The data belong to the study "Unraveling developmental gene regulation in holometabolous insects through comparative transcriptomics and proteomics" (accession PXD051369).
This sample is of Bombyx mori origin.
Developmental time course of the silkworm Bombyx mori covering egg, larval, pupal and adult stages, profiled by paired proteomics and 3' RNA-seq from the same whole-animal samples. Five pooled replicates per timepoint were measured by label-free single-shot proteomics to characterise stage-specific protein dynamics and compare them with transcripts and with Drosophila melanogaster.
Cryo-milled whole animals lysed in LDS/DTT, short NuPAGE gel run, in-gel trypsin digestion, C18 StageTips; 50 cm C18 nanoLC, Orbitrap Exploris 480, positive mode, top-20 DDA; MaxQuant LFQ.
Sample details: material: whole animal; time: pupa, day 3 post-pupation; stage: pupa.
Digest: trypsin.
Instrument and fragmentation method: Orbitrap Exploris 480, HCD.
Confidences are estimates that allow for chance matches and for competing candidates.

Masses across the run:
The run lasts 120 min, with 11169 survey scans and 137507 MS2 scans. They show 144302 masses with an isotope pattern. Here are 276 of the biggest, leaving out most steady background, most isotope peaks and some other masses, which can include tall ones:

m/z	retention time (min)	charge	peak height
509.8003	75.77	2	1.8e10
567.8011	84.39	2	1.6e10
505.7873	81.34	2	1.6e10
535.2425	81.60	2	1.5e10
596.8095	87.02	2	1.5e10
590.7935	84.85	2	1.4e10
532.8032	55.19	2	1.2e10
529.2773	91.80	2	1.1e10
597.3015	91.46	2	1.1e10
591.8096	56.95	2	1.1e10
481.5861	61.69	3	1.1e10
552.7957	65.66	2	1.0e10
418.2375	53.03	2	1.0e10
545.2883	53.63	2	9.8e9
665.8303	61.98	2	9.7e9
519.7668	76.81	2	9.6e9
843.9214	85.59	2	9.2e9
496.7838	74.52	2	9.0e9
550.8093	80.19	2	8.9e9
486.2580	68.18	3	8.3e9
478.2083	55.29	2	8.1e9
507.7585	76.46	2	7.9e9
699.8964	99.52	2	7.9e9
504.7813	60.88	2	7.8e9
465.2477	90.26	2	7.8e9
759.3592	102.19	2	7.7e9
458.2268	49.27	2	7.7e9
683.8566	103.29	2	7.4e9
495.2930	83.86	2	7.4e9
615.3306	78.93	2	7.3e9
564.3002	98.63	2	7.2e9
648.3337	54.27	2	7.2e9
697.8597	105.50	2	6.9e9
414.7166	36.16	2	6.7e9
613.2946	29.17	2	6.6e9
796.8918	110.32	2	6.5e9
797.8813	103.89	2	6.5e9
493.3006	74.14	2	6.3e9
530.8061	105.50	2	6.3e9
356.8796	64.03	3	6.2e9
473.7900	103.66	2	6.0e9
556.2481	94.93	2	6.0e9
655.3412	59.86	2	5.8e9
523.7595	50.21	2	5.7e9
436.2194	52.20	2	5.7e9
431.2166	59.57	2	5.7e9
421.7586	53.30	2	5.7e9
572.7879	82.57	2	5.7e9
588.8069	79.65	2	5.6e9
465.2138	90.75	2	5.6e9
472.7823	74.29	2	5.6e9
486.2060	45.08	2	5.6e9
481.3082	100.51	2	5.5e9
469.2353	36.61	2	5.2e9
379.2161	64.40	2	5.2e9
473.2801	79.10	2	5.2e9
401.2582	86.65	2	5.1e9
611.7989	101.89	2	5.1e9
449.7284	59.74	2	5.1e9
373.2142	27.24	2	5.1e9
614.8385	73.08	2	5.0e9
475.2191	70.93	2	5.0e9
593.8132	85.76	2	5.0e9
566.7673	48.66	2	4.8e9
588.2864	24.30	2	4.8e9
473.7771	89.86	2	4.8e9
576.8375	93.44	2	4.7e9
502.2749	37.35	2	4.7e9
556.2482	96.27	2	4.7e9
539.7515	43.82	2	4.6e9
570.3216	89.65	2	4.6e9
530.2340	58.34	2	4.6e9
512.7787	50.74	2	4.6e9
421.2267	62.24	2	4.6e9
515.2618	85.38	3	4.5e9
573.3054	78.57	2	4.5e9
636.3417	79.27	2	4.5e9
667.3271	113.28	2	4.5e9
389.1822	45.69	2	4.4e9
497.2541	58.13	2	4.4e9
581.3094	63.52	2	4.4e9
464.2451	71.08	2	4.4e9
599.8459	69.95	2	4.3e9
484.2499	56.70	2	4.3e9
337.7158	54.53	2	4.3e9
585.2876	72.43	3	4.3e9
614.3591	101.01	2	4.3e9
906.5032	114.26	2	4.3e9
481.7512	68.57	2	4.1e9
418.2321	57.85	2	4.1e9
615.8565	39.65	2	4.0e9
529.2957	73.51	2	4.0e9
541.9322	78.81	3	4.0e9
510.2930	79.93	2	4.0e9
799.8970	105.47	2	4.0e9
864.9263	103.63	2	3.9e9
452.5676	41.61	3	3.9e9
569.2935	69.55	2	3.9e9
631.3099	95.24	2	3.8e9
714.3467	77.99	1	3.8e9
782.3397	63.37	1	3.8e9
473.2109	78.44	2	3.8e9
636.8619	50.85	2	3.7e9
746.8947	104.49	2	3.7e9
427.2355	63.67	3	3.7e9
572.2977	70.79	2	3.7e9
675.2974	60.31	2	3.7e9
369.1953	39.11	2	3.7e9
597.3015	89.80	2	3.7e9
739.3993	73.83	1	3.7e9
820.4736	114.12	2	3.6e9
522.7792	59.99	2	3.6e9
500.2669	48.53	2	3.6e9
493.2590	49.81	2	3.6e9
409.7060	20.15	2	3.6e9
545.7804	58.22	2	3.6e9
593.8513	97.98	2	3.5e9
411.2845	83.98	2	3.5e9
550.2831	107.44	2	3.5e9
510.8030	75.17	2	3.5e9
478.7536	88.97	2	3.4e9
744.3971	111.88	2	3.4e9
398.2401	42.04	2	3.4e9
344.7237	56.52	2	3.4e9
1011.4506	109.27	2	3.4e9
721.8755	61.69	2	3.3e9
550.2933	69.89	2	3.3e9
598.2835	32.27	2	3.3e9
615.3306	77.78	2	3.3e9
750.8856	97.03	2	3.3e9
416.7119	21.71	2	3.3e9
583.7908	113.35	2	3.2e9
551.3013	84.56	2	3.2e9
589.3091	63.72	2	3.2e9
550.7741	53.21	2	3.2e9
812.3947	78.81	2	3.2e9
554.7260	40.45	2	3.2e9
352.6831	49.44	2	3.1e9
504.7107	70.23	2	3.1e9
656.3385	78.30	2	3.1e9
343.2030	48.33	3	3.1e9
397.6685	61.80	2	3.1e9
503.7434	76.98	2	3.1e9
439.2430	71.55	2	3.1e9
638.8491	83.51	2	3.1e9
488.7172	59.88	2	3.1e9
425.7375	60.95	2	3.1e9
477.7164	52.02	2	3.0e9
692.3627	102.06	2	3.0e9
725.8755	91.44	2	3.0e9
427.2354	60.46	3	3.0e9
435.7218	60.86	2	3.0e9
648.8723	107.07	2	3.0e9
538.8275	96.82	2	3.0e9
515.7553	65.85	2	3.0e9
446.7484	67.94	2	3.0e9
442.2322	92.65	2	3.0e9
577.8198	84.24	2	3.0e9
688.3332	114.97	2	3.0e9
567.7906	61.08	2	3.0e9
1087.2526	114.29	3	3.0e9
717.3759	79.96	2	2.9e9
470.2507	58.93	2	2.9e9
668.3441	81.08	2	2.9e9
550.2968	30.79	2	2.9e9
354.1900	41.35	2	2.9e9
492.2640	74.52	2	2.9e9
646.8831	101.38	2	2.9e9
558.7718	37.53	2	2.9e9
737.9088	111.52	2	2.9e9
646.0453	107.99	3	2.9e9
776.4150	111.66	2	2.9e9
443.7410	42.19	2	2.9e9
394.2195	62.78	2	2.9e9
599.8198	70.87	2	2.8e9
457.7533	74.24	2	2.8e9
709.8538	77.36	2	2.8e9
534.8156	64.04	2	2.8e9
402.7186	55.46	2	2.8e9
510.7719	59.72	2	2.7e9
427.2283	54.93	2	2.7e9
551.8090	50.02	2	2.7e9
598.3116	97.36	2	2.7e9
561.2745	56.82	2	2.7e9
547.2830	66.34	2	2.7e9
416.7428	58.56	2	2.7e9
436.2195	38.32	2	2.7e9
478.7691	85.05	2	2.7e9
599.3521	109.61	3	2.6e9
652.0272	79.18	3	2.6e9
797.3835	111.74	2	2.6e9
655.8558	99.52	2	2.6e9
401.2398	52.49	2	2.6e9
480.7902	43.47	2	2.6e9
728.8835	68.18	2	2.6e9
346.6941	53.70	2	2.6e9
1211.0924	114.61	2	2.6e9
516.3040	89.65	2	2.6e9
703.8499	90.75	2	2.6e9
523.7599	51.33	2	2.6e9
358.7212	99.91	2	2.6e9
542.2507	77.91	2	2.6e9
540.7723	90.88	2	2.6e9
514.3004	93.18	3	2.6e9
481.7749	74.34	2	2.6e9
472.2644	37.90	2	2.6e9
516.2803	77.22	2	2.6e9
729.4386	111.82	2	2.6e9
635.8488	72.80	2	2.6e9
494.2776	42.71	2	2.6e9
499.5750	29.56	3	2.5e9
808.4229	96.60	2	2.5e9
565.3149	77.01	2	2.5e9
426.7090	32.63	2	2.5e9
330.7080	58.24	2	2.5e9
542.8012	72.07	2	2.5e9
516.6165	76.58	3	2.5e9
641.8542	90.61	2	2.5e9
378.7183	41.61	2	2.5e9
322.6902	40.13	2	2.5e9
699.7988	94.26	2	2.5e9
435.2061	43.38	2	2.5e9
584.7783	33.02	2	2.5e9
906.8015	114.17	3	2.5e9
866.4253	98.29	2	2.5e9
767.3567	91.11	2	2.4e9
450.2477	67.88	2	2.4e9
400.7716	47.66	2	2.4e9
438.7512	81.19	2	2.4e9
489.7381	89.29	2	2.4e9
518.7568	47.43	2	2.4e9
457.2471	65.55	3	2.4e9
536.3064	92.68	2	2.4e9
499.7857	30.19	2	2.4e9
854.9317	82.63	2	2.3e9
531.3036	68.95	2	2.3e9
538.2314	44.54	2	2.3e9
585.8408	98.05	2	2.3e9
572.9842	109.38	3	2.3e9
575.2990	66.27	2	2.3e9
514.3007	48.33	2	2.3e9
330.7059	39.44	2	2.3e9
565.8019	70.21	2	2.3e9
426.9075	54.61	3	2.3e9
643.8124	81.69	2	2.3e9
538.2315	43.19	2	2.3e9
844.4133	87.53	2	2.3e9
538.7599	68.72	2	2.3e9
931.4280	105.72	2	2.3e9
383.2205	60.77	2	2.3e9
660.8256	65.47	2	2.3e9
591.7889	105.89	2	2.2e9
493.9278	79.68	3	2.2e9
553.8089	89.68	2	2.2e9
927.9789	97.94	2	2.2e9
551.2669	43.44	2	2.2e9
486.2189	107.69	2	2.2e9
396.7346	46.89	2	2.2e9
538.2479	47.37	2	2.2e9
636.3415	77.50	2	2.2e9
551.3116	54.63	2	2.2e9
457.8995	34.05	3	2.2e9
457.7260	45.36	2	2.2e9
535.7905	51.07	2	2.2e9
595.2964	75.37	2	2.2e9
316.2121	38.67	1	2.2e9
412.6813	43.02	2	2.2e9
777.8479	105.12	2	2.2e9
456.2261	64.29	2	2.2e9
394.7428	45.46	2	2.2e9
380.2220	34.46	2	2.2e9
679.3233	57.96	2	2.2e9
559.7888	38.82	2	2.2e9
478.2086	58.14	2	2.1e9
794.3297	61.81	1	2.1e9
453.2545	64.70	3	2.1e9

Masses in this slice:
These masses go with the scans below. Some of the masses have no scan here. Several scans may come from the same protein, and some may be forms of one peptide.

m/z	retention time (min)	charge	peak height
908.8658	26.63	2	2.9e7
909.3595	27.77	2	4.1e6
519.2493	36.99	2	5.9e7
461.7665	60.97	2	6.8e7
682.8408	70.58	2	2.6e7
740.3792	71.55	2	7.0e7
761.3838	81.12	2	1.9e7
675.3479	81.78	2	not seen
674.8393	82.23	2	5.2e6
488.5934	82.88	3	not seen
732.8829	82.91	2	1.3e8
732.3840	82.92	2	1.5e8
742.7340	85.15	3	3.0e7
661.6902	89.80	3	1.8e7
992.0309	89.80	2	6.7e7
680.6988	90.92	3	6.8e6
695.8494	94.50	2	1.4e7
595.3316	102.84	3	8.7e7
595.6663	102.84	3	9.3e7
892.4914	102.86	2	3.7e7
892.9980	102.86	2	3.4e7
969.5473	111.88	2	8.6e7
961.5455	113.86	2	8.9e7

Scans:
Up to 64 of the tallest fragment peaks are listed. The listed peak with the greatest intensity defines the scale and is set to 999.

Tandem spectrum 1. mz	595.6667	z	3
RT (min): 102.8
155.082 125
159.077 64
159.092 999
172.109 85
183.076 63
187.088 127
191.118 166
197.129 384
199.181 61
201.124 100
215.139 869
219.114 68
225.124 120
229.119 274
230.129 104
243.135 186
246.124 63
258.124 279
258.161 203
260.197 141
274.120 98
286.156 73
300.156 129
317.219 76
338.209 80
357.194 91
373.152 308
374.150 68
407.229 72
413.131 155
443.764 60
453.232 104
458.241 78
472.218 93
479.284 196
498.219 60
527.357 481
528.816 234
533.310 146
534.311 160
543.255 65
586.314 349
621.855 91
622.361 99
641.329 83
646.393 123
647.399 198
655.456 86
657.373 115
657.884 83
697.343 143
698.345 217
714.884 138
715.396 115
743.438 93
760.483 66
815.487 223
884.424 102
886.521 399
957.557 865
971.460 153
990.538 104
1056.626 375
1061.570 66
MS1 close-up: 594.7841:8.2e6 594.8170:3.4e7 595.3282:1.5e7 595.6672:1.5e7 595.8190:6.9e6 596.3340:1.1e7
Sequence: ELLDAWVAAC(+57.02)KPLGLK as its M+1 isotope, probability 0.99
Identified fragments: 159.09 is imm W | 201.12 is int LD-CO | 215.14 is a2 | 225.12 is b2-H2O | 229.12 is int LD | 230.13 is int AW-CO | 243.14 is b2 | 258.12 is int AW | 258.16 is int WV-CO | 260.20 is y2 | 286.16 is int WV | 300.16 is int LDA | 317.22 is y3 | 338.21 is b3-H2O | 357.19 is int AWV | 373.15 is int DAW | 443.76 is y8^2 | 453.23 is b4-H2O | 472.22 is int DAWV | 479.28 is y9^2 | 527.36 is y5 | 528.82 is y10^2 | 621.86 is y11^2 | 622.36 is y11^2 M+1 | 655.46 is y6 | 657.37 is y12^2 | 714.88 is y13^2 | 815.49 is y7 | 886.52 is y8 | 957.56 is y9 | 1056.63 is y10

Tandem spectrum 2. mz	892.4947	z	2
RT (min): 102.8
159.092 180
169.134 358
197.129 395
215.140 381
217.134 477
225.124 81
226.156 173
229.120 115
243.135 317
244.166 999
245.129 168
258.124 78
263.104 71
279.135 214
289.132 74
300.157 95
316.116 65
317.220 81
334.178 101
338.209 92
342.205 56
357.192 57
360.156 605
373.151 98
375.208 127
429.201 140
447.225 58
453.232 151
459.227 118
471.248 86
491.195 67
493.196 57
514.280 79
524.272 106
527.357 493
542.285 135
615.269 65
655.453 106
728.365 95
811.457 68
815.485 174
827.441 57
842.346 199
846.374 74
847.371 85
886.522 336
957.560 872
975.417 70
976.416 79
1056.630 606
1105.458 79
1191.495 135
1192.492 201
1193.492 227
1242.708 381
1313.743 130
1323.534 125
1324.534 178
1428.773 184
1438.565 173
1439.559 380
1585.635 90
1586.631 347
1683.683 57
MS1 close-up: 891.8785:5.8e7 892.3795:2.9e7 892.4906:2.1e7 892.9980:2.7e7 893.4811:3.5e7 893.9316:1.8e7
Sequence: ELLDAWVAAC(+57.02)KPLGLK, probability 0.99
Identified fragments: 159.09 is imm W | 215.14 is a2 | 225.12 is b2-H2O | 226.16 is int KP | 229.12 is int LD | 243.14 is b2 | 258.12 is int AW | 289.13 is int C(+57.02)K | 300.16 is int LDA | 317.22 is y3 | 338.21 is b3-H2O | 342.21 is int LLD | 357.19 is int AWV | 373.15 is int DAW | 453.23 is b4-H2O | 471.25 is b4 | 524.27 is b5-H2O | 527.36 is y5 | 542.29 is b5 | 655.45 is y6 | 728.37 is b6 | 815.49 is y7 | 827.44 is b7 | 886.52 is y8 | 957.56 is y9 | 1056.63 is y10 | 1242.71 is y11 | 1313.74 is y12 | 1428.77 is y13

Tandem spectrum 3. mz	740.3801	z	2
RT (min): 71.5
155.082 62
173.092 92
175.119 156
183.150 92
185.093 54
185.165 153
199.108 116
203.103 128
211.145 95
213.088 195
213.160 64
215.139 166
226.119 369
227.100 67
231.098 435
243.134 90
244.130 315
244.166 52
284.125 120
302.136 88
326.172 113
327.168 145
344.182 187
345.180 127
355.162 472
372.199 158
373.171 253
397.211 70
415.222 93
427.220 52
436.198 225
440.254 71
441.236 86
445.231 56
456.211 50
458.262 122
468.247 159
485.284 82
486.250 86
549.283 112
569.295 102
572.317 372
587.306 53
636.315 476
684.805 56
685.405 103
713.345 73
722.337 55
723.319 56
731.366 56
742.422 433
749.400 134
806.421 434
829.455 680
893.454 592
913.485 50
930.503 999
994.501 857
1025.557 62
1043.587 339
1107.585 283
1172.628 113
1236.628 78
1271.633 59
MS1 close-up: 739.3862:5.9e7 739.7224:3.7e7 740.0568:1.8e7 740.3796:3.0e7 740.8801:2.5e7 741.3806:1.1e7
Sequence: AATELTSGISLGGM(+15.99)R, probability 0.99
Identified fragments: 155.08 is int AT-H2O | 173.09 is int AT | 175.12 is y1 | 203.10 is int TE-CO | 213.09 is int TE-H2O | 215.14 is int LT | 226.12 is b3-H2O | 231.10 is int TE | 243.13 is int EL | 244.13 is b3 | 284.13 is int ATE-H2O | 302.14 is int ATE | 326.17 is int TEL-H2O | 344.18 is int TEL | 345.18 is a4 | 355.16 is b4-H2O | 372.20 is y4-CH4SO | 373.17 is b4 | 415.22 is int ATEL | 436.20 is y4 | 445.23 is int TELT | 468.25 is b5-H2O | 485.28 is y5-CH4SO | 549.28 is y5 | 569.30 is b6-H2O | 572.32 is y6-CH4SO | 587.31 is b6 | 636.32 is y6 | 685.41 is y7-CH4SO | 713.35 is b8-H2O | 731.37 is b8 | 742.42 is y8-CH4SO | 749.40 is y7 | 806.42 is y8 | 829.46 is y9-CH4SO | 893.45 is y9 | 930.50 is y10-CH4SO | 994.50 is y10 | 1043.59 is y11-CH4SO | 1107.59 is y11 | 1172.63 is y12-CH4SO | 1236.63 is y12

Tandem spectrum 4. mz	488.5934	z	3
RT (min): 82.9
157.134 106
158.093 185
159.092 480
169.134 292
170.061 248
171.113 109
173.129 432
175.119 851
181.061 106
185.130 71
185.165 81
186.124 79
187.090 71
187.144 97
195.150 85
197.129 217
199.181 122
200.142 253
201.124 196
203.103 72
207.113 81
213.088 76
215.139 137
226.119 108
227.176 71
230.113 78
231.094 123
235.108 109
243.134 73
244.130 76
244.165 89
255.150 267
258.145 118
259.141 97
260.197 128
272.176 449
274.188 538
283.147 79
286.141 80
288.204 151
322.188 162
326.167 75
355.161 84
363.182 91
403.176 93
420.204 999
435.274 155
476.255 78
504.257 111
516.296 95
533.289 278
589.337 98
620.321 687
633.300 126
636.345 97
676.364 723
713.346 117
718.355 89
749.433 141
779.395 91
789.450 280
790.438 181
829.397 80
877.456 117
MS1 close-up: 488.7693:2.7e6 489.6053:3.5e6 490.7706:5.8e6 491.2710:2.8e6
Compared with scan 3, the neutral mass is about 15.99 Da lighter. The peaks in common include that scan's b3 and y1. Shifted by that mass: scan 3's y4 to 420.20, y5 to 533.29, y6 to 620.32, y9 to 877.46.
Sequence: AATELTSGISLGGMR, probability 0.90
Identified fragments: 158.09 is y1-NH3 | 175.12 is y1 | 226.12 is b3-H2O | 244.13 is b3 | 258.15 is int SGI | 355.16 is b4-H2O | 363.18 is y3 | 403.18 is y4-NH3 | 420.20 is y4 | 533.29 is y5 | 620.32 is y6 | 713.35 is b8-H2O | 877.46 is y9

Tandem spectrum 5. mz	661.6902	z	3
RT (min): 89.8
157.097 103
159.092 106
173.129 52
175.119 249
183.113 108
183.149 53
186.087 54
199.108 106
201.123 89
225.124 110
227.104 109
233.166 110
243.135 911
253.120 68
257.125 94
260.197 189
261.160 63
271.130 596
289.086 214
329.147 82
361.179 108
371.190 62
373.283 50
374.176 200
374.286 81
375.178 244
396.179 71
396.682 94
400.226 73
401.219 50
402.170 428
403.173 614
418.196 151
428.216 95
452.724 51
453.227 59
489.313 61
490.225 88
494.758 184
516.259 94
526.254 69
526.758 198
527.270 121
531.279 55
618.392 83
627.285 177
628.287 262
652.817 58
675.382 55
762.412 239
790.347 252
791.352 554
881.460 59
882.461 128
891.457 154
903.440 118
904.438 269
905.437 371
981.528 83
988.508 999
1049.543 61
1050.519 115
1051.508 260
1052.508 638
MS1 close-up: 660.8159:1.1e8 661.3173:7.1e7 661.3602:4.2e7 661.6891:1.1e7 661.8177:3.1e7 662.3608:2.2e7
Sequence: GVDGVVVAANIPESSNLSVR, probability 0.90
Identified fragments: 157.10 is b2 | 175.12 is y1 | 329.15 is b4 | 428.22 is b5 | 494.76 is y9^2 | 675.38 is y6 | 762.41 is y7 | 891.46 is y8 | 988.51 is y9

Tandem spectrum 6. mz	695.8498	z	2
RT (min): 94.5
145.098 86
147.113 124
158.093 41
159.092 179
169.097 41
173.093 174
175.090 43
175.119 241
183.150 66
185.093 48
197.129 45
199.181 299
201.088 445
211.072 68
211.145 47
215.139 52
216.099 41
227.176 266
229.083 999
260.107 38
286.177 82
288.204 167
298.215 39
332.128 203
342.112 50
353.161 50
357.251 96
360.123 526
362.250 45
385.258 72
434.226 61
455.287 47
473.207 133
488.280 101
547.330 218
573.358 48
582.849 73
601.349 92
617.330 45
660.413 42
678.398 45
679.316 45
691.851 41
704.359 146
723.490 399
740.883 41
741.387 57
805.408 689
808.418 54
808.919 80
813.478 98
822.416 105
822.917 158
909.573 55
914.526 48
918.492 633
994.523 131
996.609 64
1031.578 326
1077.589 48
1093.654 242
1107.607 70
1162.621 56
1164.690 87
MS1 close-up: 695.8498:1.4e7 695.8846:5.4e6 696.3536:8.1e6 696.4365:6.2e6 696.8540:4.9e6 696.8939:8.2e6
Sequence: (+42.01)-DAMLITSEAEIR, probability 0.75
Identified fragments: 158.09 is y1-NH3 | 175.12 is y1 | 197.13 is int IT-H2O | 199.18 is int LI-CO | 201.09 is a2 | 211.07 is b2-H2O | 215.14 is int IT | 227.18 is int LI | 229.08 is b2 | 288.20 is y2 | 332.13 is a3 | 342.11 is b3-H2O | 360.12 is b3 | 473.21 is b4 | 488.28 is y4 | 617.33 is y5 | 704.36 is y6 | 805.41 is y7 | 918.49 is y8 | 1031.58 is y9 | 1162.62 is y10

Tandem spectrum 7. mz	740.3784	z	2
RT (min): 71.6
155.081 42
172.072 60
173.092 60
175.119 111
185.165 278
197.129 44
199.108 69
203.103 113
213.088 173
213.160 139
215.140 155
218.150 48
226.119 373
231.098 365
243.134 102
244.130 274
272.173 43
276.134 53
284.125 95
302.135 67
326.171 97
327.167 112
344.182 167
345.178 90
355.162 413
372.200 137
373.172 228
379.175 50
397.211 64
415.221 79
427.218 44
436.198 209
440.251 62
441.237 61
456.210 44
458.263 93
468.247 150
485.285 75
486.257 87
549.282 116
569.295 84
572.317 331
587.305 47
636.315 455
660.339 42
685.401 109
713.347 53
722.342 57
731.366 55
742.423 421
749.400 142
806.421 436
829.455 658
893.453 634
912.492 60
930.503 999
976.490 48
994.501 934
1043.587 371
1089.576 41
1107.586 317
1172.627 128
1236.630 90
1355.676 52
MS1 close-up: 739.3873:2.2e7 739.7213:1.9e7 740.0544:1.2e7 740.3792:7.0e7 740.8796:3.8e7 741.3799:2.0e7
The same precursor as scan 3 and at about the same time. The peaks in common include that scan's y5, y6, y7, y8, y9, y10, y11 and y12.
Sequence: AATELTSGISLGGM(+15.99)R, probability 0.99
Identified fragments: 155.08 is int AT-H2O | 173.09 is int AT | 175.12 is y1 | 197.13 is int LT-H2O | 203.10 is int TE-CO | 213.09 is int TE-H2O | 215.14 is int LT | 226.12 is b3-H2O | 231.10 is int TE | 243.13 is int EL | 244.13 is b3 | 284.13 is int ATE-H2O | 302.14 is int ATE | 326.17 is int TEL-H2O | 344.18 is int TEL | 345.18 is a4 | 355.16 is b4-H2O | 372.20 is y4-CH4SO | 373.17 is b4 | 379.18 is y3 | 415.22 is int ATEL | 436.20 is y4 | 458.26 is a5 | 468.25 is b5-H2O | 485.29 is y5-CH4SO | 486.26 is b5 | 549.28 is y5 | 569.30 is b6-H2O | 572.32 is y6-CH4SO | 587.31 is b6 | 636.32 is y6 | 660.34 is y13-H2O^2 | 685.40 is y7-CH4SO | 713.35 is b8-H2O | 731.37 is b8 | 742.42 is y8-CH4SO | 749.40 is y7 | 806.42 is y8 | 829.46 is y9-CH4SO | 893.45 is y9 | 930.50 is y10-CH4SO | 976.49 is y10-H2O | 994.50 is y10 | 1043.59 is y11-CH4SO | 1089.58 is y11-H2O | 1107.59 is y11 | 1172.63 is y12-CH4SO | 1236.63 is y12

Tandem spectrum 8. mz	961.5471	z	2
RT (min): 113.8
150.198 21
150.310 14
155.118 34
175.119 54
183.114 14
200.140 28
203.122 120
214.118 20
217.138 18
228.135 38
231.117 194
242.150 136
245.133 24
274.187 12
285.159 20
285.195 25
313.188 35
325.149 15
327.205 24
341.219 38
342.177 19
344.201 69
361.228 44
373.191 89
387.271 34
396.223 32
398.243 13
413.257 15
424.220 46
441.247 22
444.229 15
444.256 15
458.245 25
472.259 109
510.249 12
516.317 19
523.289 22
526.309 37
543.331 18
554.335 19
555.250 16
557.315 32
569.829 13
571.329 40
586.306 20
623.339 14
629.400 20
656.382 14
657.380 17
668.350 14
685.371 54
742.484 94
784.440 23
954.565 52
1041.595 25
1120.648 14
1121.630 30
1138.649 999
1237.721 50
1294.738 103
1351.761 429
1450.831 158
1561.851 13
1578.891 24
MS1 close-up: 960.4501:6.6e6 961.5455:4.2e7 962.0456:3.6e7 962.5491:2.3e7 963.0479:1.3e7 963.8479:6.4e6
Sequence: VMLQVGGVPSPDIIELVR, probability 0.99
Identified fragments: 175.12 is y1 | 200.14 is int QV-CO | 203.12 is a2 | 214.12 is int VGG | 217.14 is int ML-CO | 228.14 is int QV | 231.12 is b2 | 242.15 is int LQ | 245.13 is int ML | 274.19 is y2 | 285.16 is int QVG | 313.19 is int VGGV | 341.22 is int LQV | 342.18 is int QVGG | 344.20 is b3 | 373.19 is int MLQ | 387.27 is y3 | 398.24 is int LQVG | 472.26 is b4 | 516.32 is y4 | 543.33 is a5 | 569.83 is y10^2 | 571.33 is b5 | 623.34 is int PSPDII | 629.40 is y5 | 657.38 is a7 | 668.35 is b7-NH3 | 685.37 is b7 | 742.48 is y6 | 784.44 is b8 | 954.57 is y8 | 1041.60 is y9 | 1120.65 is y10-H2O | 1121.63 is y10-NH3 | 1138.65 is y10 | 1237.72 is y11 | 1294.74 is y12 | 1351.76 is y13 | 1450.83 is y14 | 1561.85 is y15-NH3 | 1578.89 is y15

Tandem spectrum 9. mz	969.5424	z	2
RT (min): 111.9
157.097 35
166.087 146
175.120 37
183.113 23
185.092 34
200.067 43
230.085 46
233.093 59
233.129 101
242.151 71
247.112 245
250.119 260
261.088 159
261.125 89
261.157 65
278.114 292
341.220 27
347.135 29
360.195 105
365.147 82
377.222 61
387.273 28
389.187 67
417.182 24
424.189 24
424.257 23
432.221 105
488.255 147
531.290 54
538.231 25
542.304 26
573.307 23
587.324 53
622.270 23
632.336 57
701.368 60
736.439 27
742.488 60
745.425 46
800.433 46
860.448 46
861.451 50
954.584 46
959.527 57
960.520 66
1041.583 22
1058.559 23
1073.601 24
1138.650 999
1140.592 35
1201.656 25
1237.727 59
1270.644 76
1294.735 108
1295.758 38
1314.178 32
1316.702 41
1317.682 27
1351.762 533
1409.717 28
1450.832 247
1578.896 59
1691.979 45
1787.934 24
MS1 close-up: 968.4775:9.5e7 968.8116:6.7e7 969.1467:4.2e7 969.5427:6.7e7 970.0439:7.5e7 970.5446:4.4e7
Compared with scan 8, the neutral mass is about 15.99 Da heavier. The peaks in common include scan 8's y3, y6, y10, y11, y12, y13, y14 and y15. Shifted by that mass: that scan's b2 to 247.11, b3 to 360.20, b4 to 488.26, b5 to 587.32, b7 to 701.37.
Sequence: VM(+15.99)LQVGGVPSPDIIELVR, probability 0.99
Identified fragments: 157.10 is int VG | 175.12 is y1 | 183.11 is b2-CH4SO | 185.09 is int PS | 242.15 is int LQ | 247.11 is b2 | 341.22 is int LQV | 360.20 is b3 | 387.27 is y3 | 389.19 is int M(+15.99)LQ | 424.26 is b4-CH4SO | 488.26 is b4 | 587.32 is b5 | 701.37 is b7 | 736.44 is b8-CH4SO | 742.49 is y6 | 800.43 is b8 | 1138.65 is y10 | 1237.73 is y11 | 1294.74 is y12 | 1351.76 is y13 | 1450.83 is y14 | 1578.90 is y15 | 1691.98 is y16

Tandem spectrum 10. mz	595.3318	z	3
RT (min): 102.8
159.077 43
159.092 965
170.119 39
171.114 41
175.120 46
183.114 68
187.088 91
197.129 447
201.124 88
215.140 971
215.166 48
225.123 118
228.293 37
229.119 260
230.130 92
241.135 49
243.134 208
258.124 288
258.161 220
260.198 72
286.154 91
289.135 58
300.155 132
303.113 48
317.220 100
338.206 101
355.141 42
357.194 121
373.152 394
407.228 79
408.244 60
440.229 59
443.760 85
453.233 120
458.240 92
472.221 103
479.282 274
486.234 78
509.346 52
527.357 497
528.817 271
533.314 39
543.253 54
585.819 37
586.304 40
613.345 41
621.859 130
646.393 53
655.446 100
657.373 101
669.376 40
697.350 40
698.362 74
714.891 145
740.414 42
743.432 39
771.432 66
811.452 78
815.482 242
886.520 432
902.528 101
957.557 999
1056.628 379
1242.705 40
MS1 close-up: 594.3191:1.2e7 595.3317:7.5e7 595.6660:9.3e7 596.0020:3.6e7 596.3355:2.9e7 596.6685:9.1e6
The same neutral mass as scan 2, in a different charge state and at about the same time. Shared peaks include that scan's y3, y5, y6, y7, y8, y9, y10 and y11.
Sequence: ELLDAWVAAC(+57.02)KPLGLK, probability 0.99
Identified fragments: 159.09 is imm W | 171.11 is int VA | 201.12 is int LD-CO | 215.14 is a2 | 225.12 is b2-H2O | 229.12 is int LD | 230.13 is int AW-CO | 243.13 is b2 | 258.12 is int AW | 258.16 is int WV-CO | 260.20 is y2 | 286.15 is int WV | 289.14 is int C(+57.02)K | 300.16 is int LDA | 303.11 is int AAC(+57.02) | 317.22 is y3 | 338.21 is b3-H2O | 357.19 is int AWV | 373.15 is int DAW | 408.24 is y7^2 | 443.76 is y8^2 | 453.23 is b4-H2O | 472.22 is int DAWV | 479.28 is y9^2 | 486.23 is int LDAW | 527.36 is y5 | 528.82 is y10^2 | 613.35 is y11-NH3^2 | 621.86 is y11^2 | 655.45 is y6 | 657.37 is y12^2 | 714.89 is y13^2 | 771.43 is y14^2 | 815.48 is y7 | 886.52 is y8 | 957.56 is y9 | 1056.63 is y10 | 1242.71 is y11

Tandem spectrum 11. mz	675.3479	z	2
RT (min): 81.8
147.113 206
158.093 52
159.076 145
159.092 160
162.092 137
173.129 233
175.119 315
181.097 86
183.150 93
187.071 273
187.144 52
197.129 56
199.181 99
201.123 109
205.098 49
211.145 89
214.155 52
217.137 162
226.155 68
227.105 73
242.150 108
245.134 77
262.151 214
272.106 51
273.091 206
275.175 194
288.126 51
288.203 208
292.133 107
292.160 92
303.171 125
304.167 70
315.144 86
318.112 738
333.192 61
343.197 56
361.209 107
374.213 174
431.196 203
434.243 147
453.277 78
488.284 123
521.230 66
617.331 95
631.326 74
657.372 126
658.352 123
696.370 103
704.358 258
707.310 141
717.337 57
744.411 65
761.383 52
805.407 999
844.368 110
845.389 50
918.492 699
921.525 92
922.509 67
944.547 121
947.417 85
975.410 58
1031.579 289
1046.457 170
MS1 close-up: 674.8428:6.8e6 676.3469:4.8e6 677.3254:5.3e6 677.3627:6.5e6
Sequence: DAMLITSEAEIR as its M+1 isotope, probability 0.99
Identified fragments: 158.09 is y1-NH3 | 159.08 is a2 | 175.12 is y1 | 187.07 is b2 | 217.14 is int ML-CO | 245.13 is int ML | 288.20 is y2 | 318.11 is b3 | 431.20 is b4 | 488.28 is y4 | 617.33 is y5 | 704.36 is y6 | 805.41 is y7 | 918.49 is y8 | 1031.58 is y9

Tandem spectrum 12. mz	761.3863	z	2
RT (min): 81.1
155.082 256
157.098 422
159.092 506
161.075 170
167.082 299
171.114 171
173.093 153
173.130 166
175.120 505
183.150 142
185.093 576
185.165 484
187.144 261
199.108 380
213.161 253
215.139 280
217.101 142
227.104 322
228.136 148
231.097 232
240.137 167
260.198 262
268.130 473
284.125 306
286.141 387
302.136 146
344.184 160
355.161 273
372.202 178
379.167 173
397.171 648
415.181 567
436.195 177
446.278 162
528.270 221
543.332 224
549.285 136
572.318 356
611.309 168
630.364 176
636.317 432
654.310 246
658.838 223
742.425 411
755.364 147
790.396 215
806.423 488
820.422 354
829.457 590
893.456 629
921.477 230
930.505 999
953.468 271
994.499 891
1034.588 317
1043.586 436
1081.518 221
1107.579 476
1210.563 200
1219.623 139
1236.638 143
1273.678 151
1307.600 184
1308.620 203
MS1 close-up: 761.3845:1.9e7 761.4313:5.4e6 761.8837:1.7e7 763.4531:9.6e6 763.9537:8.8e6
Compared with scan 3, this peptide measures about 42.01 Da heavier. Recurring here: that scan's y4, y5, y6, y8, y9, y10, y11 and y12. Moved by the same mass: that scan's b3 to 286.14, b4 to 415.18.
Sequence: (+42.01)-AATELTSGISLGGM(+15.99)R, probability 0.85
Identified fragments: 157.10 is a2 | 167.08 is b2-H2O | 175.12 is y1 | 185.09 is b2 | 228.14 is int LGG | 268.13 is b3-H2O | 284.13 is int ATE-H2O | 286.14 is b3 | 302.14 is int ATE | 344.18 is int TEL | 372.20 is y4-CH4SO | 397.17 is b4-H2O | 415.18 is b4 | 436.20 is y4 | 528.27 is b5 | 549.29 is y5 | 572.32 is y6-CH4SO | 611.31 is b6-H2O | 636.32 is y6 | 742.43 is y8-CH4SO | 755.36 is b8-H2O | 806.42 is y8 | 829.46 is y9-CH4SO | 893.46 is y9 | 930.51 is y10-CH4SO | 994.50 is y10 | 1043.59 is y11-CH4SO | 1107.58 is y11 | 1236.64 is y12 | 1273.68 is y13-CH4SO

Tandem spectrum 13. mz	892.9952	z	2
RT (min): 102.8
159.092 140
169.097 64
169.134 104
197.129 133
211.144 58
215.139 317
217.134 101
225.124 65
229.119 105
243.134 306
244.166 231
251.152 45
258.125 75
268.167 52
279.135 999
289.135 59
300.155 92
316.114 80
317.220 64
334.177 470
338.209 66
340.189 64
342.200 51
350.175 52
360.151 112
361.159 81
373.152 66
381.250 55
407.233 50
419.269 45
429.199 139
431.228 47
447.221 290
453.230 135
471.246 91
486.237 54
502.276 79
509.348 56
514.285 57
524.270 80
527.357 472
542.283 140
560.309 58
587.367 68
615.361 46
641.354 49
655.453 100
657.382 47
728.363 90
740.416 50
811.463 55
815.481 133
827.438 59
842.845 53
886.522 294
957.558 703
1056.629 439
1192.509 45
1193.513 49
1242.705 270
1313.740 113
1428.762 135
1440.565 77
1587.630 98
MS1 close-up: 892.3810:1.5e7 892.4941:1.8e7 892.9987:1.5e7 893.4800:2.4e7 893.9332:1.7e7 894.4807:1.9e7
Sequence: ELLDAWVAAC(+57.02)KPLGLK as its M+1 isotope, probability 0.99
Identified fragments: 159.09 is imm W | 211.14 is int PL | 215.14 is a2 | 225.12 is b2-H2O | 229.12 is int LD | 243.13 is b2 | 258.13 is int AW | 268.17 is int PLG | 289.14 is int C(+57.02)K | 300.16 is int LDA | 317.22 is y3 | 338.21 is b3-H2O | 373.15 is int DAW | 381.25 is int PLGL | 471.25 is b4 | 486.24 is int LDAW | 514.29 is a5 | 524.27 is b5-H2O | 527.36 is y5 | 542.28 is b5 | 655.45 is y6 | 657.38 is y12^2 | 728.36 is b6 | 815.48 is y7 | 827.44 is b7 | 886.52 is y8 | 957.56 is y9 | 1056.63 is y10 | 1242.71 is y11 | 1313.74 is y12 | 1428.76 is y13

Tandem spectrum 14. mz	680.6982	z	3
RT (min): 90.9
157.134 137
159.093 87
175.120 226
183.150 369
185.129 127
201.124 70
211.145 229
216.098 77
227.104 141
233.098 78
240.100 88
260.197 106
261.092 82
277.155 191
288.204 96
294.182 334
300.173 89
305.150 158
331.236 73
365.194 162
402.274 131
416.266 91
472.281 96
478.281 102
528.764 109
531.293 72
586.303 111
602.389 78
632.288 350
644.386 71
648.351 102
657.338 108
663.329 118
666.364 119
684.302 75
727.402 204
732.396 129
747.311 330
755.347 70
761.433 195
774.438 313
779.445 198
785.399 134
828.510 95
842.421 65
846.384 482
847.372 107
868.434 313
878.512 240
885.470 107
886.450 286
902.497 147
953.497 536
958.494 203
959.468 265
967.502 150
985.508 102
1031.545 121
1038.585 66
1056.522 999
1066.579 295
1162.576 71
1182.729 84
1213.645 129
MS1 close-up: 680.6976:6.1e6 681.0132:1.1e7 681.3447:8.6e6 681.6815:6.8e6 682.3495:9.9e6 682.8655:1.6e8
Sequence: LNHITSLVMEQGDSIAALK, probability 0.99
Identified fragments: 260.20 is y2 | 331.24 is y3 | 365.19 is b3 | 402.27 is y4 | 478.28 is b4 | 602.39 is y6 | 648.35 is b6-H2O | 666.36 is b6 | 761.43 is b7-H2O | 774.44 is y8 | 779.45 is b7 | 878.51 is b8 | 885.47 is y9-NH3 | 902.50 is y9 | 1031.55 is y10 | 1162.58 is y11
Looks chimeric with: LATYHAQTVPLVDYYMR (3+), giving 175.12 is y1 | 185.13 is b2 | 586.30 is b5 | 632.29 is y4 | 657.34 is b6 | 747.31 is y5 | 785.40 is b7 | 846.38 is y6 | 886.45 is b8 | 959.47 is y7 | 985.51 is b9 | 1056.52 is y8

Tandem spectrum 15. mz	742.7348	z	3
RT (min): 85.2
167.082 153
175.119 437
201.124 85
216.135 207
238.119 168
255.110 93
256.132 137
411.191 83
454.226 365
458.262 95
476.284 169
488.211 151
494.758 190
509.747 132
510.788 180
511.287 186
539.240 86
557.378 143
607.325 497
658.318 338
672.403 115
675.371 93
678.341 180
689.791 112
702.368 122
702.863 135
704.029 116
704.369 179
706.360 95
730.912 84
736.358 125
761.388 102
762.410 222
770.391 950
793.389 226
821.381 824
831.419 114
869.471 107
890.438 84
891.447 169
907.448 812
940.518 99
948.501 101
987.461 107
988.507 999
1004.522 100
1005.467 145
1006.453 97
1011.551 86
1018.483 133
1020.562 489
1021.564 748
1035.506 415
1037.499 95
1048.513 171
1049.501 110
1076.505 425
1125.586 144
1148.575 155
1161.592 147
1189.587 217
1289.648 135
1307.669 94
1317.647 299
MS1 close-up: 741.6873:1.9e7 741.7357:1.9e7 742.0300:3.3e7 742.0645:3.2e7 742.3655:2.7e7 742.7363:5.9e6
Against scan 5, the neutral mass is about 243.13 Da heavier. The peaks in common include scan 5's y1, y6, y7, y8, y9 and y9^2.
Sequence: DKGVDGVVVAANIPESSNLSVR, probability 0.90
Identified fragments: 175.12 is y1 | 216.14 is a2 | 454.23 is int NIPE | 494.76 is y9^2 | 675.37 is y6 | 762.41 is y7 | 770.39 is b8 | 869.47 is b9 | 891.45 is y8 | 940.52 is b10 | 988.51 is y9 | 1011.55 is b11 | 1125.59 is b12
Looks chimeric with: ISKEELLM(+15.99)EIPNHDALVVR (3+), giving 201.12 is b2 | 458.26 is b4 | 557.38 is y5 | 672.40 is y6 | 1020.56 is y9

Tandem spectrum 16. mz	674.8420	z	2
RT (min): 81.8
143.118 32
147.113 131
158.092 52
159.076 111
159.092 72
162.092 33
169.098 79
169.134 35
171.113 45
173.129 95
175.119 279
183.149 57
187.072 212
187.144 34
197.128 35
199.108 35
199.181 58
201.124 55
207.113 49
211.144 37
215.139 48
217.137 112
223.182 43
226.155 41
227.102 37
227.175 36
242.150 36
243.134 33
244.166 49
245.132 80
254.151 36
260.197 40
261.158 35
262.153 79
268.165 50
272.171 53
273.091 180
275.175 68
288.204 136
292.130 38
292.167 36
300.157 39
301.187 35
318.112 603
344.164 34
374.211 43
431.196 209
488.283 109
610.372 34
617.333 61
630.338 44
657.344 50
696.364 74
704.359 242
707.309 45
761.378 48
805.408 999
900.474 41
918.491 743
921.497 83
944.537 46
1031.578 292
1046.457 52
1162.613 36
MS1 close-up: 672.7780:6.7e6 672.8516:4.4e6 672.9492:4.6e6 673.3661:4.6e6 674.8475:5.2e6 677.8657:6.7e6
Sequence: DAMLITSEAEIR, probability 0.99
Identified fragments: 158.09 is y1-NH3 | 159.08 is a2 | 175.12 is y1 | 187.07 is b2 | 187.14 is int IT-CO | 197.13 is int IT-H2O | 199.18 is int LI-CO | 215.14 is int IT | 217.14 is int ML-CO | 227.18 is int LI | 243.13 is int EI | 245.13 is int ML | 288.20 is y2 | 318.11 is b3 | 431.20 is b4 | 488.28 is y4 | 617.33 is y5 | 704.36 is y6 | 805.41 is y7 | 900.47 is y8-H2O | 918.49 is y8 | 1031.58 is y9 | 1162.61 is y10

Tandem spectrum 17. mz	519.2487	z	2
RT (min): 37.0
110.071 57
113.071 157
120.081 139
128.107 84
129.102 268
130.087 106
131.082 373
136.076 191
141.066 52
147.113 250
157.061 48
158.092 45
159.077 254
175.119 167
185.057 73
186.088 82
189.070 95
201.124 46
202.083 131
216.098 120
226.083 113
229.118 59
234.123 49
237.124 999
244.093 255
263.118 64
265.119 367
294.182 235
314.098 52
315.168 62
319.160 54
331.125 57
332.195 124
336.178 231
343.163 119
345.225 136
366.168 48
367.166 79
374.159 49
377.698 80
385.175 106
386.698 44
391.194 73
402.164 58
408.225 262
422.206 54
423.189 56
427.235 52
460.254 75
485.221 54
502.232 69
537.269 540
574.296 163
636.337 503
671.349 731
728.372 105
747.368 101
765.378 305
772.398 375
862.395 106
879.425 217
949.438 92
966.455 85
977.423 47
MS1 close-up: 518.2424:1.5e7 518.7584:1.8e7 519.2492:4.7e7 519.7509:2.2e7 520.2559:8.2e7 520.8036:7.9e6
Sequence: ASNEVENFK, probability 0.99
Identified fragments: 120.08 is imm F | 129.10 is y1-H2O | 130.09 is y1-NH3 | 131.08 is a2 | 141.07 is b2-H2O | 147.11 is y1 | 159.08 is b2 | 294.18 is y2 | 331.13 is int SNE | 343.16 is int NEV | 402.16 is b4 | 408.23 is y3 | 537.27 is y4 | 636.34 is y5 | 747.37 is y6-H2O | 765.38 is y6 | 862.40 is y7-NH3 | 879.43 is y7 | 949.44 is y8-NH3 | 966.46 is y8
Looks chimeric with: TYTPNDVAR (2+), giving 175.12 is y1 | 265.12 is b2 | 345.23 is y3 | 366.17 is b3 | 460.25 is y4 | 574.30 is y5 | 671.35 is y6 | 772.40 is y7

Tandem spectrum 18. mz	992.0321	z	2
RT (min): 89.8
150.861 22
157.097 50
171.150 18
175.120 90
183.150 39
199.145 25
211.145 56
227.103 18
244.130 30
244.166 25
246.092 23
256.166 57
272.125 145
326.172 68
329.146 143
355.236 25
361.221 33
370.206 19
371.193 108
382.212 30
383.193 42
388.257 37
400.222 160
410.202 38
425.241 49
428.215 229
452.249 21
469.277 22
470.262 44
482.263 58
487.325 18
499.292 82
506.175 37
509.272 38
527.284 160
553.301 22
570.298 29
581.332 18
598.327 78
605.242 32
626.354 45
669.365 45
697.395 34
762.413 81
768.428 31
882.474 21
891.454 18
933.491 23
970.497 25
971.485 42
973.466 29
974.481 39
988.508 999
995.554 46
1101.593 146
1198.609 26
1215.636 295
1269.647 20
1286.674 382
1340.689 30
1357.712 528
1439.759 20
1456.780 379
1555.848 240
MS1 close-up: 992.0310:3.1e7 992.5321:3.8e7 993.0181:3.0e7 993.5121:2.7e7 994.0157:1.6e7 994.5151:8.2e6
The same neutral mass as scan 5, in a different charge state and at about the same time. Shared peaks include that scan's b2, b4, b5, y1, y7, y8 and y9.
Sequence: GVDGVVVAANIPESSNLSVR, probability 0.99
Identified fragments: 157.10 is b2 | 171.15 is int VV-CO | 175.12 is y1 | 183.15 is int IP-CO | 199.15 is int VV | 211.15 is int IP | 227.10 is int PE | 244.13 is a3 | 256.17 is int GVV | 272.13 is b3 | 329.15 is b4 | 355.24 is int GVVV | 361.22 is y3 | 371.19 is int VDGV | 400.22 is a5 | 410.20 is b5-H2O | 428.22 is b5 | 499.29 is a6 | 509.27 is b6-H2O | 527.28 is b6 | 626.35 is b7 | 697.40 is b8 | 762.41 is y7 | 768.43 is b9 | 882.47 is b10 | 891.45 is y8 | 970.50 is y9-H2O | 971.49 is y9-NH3 | 988.51 is y9 | 995.55 is b11 | 1101.59 is y10 | 1198.61 is y11-NH3 | 1215.64 is y11 | 1269.65 is y12-NH3 | 1286.67 is y12 | 1340.69 is y13-NH3 | 1357.71 is y13 | 1439.76 is y14-NH3 | 1456.78 is y14 | 1555.85 is y15

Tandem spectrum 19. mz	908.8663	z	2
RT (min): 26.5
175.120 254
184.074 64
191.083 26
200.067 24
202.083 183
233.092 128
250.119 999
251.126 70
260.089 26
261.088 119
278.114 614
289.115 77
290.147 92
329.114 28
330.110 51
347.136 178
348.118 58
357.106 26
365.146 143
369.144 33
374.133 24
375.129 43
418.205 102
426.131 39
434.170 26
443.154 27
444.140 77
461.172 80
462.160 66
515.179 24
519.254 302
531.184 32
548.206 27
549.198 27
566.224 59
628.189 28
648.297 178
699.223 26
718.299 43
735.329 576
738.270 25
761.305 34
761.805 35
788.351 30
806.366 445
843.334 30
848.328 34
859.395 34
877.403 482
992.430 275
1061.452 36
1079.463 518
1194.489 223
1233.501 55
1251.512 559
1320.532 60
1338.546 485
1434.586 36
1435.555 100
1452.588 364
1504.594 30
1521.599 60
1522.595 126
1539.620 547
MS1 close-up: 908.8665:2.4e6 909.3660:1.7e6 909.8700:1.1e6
Sequence: NYSNSGDSDAASETQDR, probability 0.99
Identified fragments: 175.12 is y1 | 184.07 is int SN-H2O | 202.08 is int SN | 250.12 is a2 | 260.09 is int SGD | 261.09 is b2-NH3 | 278.11 is b2 | 289.12 is int SNS | 290.15 is y2 | 347.14 is b3-H2O | 348.12 is b3-NH3 | 365.15 is b3 | 374.13 is int NSGD | 418.21 is y3 | 462.16 is b4-NH3 | 519.25 is y4 | 548.21 is b5-H2O | 549.20 is b5-NH3 | 566.22 is b5 | 648.30 is y5 | 718.30 is y6-NH3 | 735.33 is y6 | 738.27 is b7 | 761.31 is y15-H2O^2 | 761.81 is y15-NH3^2 | 788.35 is y7-H2O | 806.37 is y7 | 843.33 is y16-NH3^2 | 859.40 is y8-H2O | 877.40 is y8 | 992.43 is y9 | 1061.45 is y10-H2O | 1079.46 is y10 | 1194.49 is y11 | 1233.50 is y12-H2O | 1251.51 is y12 | 1320.53 is y13-H2O | 1338.55 is y13 | 1434.59 is y14-H2O | 1435.56 is y14-NH3 | 1452.59 is y14 | 1521.60 is y15-H2O | 1522.60 is y15-NH3 | 1539.62 is y15

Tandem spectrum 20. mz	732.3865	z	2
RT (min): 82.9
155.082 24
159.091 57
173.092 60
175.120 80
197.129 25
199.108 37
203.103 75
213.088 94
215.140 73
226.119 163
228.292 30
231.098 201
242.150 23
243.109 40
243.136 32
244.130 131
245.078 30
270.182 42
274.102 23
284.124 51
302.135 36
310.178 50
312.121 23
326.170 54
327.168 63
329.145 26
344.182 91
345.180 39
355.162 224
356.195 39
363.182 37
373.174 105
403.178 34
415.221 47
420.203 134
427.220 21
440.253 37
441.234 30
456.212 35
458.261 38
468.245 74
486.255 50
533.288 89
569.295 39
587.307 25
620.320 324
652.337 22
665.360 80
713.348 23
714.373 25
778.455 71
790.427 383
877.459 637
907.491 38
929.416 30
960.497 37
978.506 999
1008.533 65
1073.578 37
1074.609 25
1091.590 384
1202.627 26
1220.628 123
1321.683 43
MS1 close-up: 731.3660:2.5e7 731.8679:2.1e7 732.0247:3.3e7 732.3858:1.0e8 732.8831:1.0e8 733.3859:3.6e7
Same neutral mass as scan 4, in a different charge state and at about the same time. Shared peaks include that scan's b3, y1, y3, y4, y5, y6 and y9.
Sequence: AATELTSGISLGGMR, probability 0.90
Identified fragments: 155.08 is int AT-H2O | 173.09 is int AT | 175.12 is y1 | 197.13 is int LT-H2O | 203.10 is int TE-CO | 213.09 is int TE-H2O | 215.14 is int LT | 226.12 is b3-H2O | 231.10 is int TE | 243.14 is int EL | 244.13 is b3 | 284.12 is int ATE-H2O | 302.14 is int ATE | 326.17 is int TEL-H2O | 344.18 is int TEL | 345.18 is a4 | 355.16 is b4-H2O | 363.18 is y3 | 373.17 is b4 | 403.18 is y4-NH3 | 415.22 is int ATEL | 420.20 is y4 | 458.26 is a5 | 468.25 is b5-H2O | 486.26 is b5 | 533.29 is y5 | 569.30 is b6-H2O | 587.31 is b6 | 620.32 is y6 | 652.34 is y13-H2O^2 | 713.35 is b8-H2O | 790.43 is y8 | 877.46 is y9 | 960.50 is y10-H2O | 978.51 is y10 | 1073.58 is y11-H2O | 1091.59 is y11 | 1202.63 is y12-H2O | 1220.63 is y12 | 1321.68 is y13
Looks chimeric with: VGLATGDAEDEQTEINQLYK (3+), giving 270.18 is b3 | 310.18 is y2 | 665.36 is y5 | 907.49 is y7 | 1008.53 is y8

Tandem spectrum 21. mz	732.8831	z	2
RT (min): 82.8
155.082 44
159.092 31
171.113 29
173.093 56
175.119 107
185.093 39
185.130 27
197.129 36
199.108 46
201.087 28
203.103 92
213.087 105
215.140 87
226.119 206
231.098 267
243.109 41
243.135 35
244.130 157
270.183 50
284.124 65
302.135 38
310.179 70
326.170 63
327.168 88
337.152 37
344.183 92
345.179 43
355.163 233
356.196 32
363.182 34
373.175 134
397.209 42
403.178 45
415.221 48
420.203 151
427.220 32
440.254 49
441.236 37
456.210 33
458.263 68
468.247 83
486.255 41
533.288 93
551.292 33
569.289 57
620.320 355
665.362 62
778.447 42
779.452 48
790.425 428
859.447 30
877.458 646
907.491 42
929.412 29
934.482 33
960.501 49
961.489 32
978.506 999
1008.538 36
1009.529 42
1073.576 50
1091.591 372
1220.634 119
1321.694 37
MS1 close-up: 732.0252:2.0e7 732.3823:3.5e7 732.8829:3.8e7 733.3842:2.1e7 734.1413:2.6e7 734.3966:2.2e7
Sequence: AATELTSGISLGGMR as its M+1 isotope, probability 0.99
Identified fragments: 155.08 is int AT-H2O | 171.11 is int GI | 173.09 is int AT | 175.12 is y1 | 197.13 is int LT-H2O | 203.10 is int TE-CO | 213.09 is int TE-H2O | 215.14 is int LT | 226.12 is b3-H2O | 231.10 is int TE | 243.14 is int EL | 244.13 is b3 | 284.12 is int ATE-H2O | 302.14 is int ATE | 326.17 is int TEL-H2O | 344.18 is int TEL | 345.18 is a4 | 355.16 is b4-H2O | 363.18 is y3 | 373.18 is b4 | 403.18 is y4-NH3 | 415.22 is int ATEL | 420.20 is y4 | 458.26 is a5 | 468.25 is b5-H2O | 486.26 is b5 | 533.29 is y5 | 569.29 is b6-H2O | 620.32 is y6 | 790.43 is y8 | 859.45 is y9-H2O | 877.46 is y9 | 960.50 is y10-H2O | 978.51 is y10 | 1073.58 is y11-H2O | 1091.59 is y11 | 1220.63 is y12 | 1321.69 is y13

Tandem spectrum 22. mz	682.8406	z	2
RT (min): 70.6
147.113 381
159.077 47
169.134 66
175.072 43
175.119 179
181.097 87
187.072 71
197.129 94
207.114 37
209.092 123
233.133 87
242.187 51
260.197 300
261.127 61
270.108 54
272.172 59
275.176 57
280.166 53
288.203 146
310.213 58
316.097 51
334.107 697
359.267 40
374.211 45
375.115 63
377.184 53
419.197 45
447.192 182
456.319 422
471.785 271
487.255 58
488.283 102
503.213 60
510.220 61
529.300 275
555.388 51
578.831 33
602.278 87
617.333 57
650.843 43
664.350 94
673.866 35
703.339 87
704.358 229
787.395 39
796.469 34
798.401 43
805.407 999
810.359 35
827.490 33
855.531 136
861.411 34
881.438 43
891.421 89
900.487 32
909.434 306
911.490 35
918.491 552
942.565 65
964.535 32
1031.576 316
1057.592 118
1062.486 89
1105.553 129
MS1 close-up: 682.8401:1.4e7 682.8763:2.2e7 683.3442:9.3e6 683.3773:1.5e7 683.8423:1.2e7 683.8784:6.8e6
Relative to scan 16, this peptide measures about 16.00 Da heavier. Recurring here: scan 16's y1, y2, y4, y5, y6, y7, y8 and y9. Moved by the same mass: scan 16's b3 to 334.11, b4 to 447.19.
Sequence: DAM(+15.99)LITSEAEIR, probability 0.99
Identified fragments: 159.08 is a2 | 175.12 is y1 | 187.07 is b2 | 233.13 is int M(+15.99)L-CO | 261.13 is int M(+15.99)L | 270.11 is b3-CH4SO | 288.20 is y2 | 316.10 is b3-H2O | 334.11 is b3 | 374.21 is int M(+15.99)LI | 419.20 is a4 | 447.19 is b4 | 488.28 is y4 | 617.33 is y5 | 650.84 is precursor-CH4SO^2 | 704.36 is y6 | 787.40 is y7-H2O | 805.41 is y7 | 900.49 is y8-H2O | 918.49 is y8 | 1031.58 is y9

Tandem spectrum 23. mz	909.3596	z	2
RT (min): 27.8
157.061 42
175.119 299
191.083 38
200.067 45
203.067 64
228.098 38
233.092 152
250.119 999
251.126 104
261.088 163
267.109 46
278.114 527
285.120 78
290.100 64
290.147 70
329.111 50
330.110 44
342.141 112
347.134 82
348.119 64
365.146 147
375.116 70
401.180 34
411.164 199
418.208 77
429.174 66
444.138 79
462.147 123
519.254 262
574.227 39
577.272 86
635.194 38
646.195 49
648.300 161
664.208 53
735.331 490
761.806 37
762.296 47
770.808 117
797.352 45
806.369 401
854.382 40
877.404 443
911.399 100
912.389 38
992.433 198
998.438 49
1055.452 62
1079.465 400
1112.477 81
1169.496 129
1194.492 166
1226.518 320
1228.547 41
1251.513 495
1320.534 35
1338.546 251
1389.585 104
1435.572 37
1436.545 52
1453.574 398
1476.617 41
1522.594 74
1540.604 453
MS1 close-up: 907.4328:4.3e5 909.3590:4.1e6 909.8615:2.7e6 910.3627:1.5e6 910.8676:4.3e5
Compared with scan 19, this peptide measures about 0.99 Da heavier. Shared peaks include scan 19's y6, y7, y8, y9, y10, y11, y12 and y13. Shifted by that mass: scan 19's y14 to 1453.57, y15 to 1540.60.
Sequence: NYSN(+0.98)SGDSDAASETQDR, probability 0.99
Identified fragments: 175.12 is y1 | 203.07 is int SN(+0.98) | 250.12 is a2 | 261.09 is b2-NH3 | 278.11 is b2 | 290.10 is int SN(+0.98)S | 290.15 is y2 | 347.13 is b3-H2O | 348.12 is b3-NH3 | 365.15 is b3 | 375.12 is int N(+0.98)SGD | 401.18 is y3-NH3 | 418.21 is y3 | 519.25 is y4 | 648.30 is y5 | 735.33 is y6 | 761.81 is y15-H2O^2 | 762.30 is y15-NH3^2 | 770.81 is y15^2 | 806.37 is y7 | 877.40 is y8 | 992.43 is y9 | 1079.47 is y10 | 1194.49 is y11 | 1251.51 is y12 | 1320.53 is y13-H2O | 1338.55 is y13 | 1435.57 is y14-H2O | 1436.55 is y14-NH3 | 1453.57 is y14 | 1522.59 is y15-H2O | 1540.60 is y15

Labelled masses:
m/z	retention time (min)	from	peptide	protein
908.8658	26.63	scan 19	NYSNSGDSDAASETQDR	N-acetylneuraminate lyase (A0A8R2R6R7)
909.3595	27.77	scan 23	NYSN(+0.98)SGDSDAASETQDR	N-acetylneuraminate lyase (A0A8R2R6R7)
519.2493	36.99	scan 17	ASNEVENFK	N-acetylneuraminate lyase (A0A8R2R6R7)
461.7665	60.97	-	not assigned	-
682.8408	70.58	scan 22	DAM(+15.99)LITSEAEIR	N-acetylneuraminate lyase (A0A8R2R6R7)
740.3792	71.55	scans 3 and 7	AATELTSGISLGGM(+15.99)R	N-acetylneuraminate lyase (A0A8R2R6R7)
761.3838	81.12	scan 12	(+42.01)-AATELTSGISLGGM(+15.99)R	N-acetylneuraminate lyase (A0A8R2R6R7)
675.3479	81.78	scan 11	DAMLITSEAEIR as its M+1 isotope	N-acetylneuraminate lyase (A0A8R2R6R7)
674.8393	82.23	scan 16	DAMLITSEAEIR	N-acetylneuraminate lyase (A0A8R2R6R7)
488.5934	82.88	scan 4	AATELTSGISLGGMR	N-acetylneuraminate lyase (A0A8R2R6R7)
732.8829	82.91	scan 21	AATELTSGISLGGMR as its M+1 isotope	N-acetylneuraminate lyase (A0A8R2R6R7)
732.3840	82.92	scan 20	AATELTSGISLGGMR	N-acetylneuraminate lyase (A0A8R2R6R7)
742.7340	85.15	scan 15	DKGVDGVVVAANIPESSNLSVR	N-acetylneuraminate lyase (A0A8R2R6R7)
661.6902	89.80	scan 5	GVDGVVVAANIPESSNLSVR	N-acetylneuraminate lyase (A0A8R2R6R7)
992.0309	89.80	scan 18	GVDGVVVAANIPESSNLSVR	N-acetylneuraminate lyase (A0A8R2R6R7)
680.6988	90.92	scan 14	LNHITSLVMEQGDSIAALK	N-acetylneuraminate lyase (A0A8R2R6R7)
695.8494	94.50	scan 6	(+42.01)-DAMLITSEAEIR (uncertain)	N-acetylneuraminate lyase (A0A8R2R6R7), if the peptide is right
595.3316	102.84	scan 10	ELLDAWVAAC(+57.02)KPLGLK	N-acetylneuraminate lyase (A0A8R2R6R7)
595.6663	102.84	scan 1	ELLDAWVAAC(+57.02)KPLGLK as its M+1 isotope	N-acetylneuraminate lyase (A0A8R2R6R7)
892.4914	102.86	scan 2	ELLDAWVAAC(+57.02)KPLGLK	N-acetylneuraminate lyase (A0A8R2R6R7)
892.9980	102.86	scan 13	ELLDAWVAAC(+57.02)KPLGLK as its M+1 isotope	N-acetylneuraminate lyase (A0A8R2R6R7)
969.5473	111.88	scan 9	VM(+15.99)LQVGGVPSPDIIELVR	N-acetylneuraminate lyase (A0A8R2R6R7)
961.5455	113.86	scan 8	VMLQVGGVPSPDIIELVR	N-acetylneuraminate lyase (A0A8R2R6R7)

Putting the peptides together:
- Scans 1, 2, 3, 4, 5, 7, 8, 9, 10, 11, 12, 13, 14, 15, 16, 17, 18, 19, 20, 21, 22 and 23: 9 peptides of N-acetylneuraminate lyase (A0A8R2R6R7). These scans cover residues 39-60, 64-97, 163-171, 179-190 and 231-281 of its 309 residues. Scan 6 may belong here too.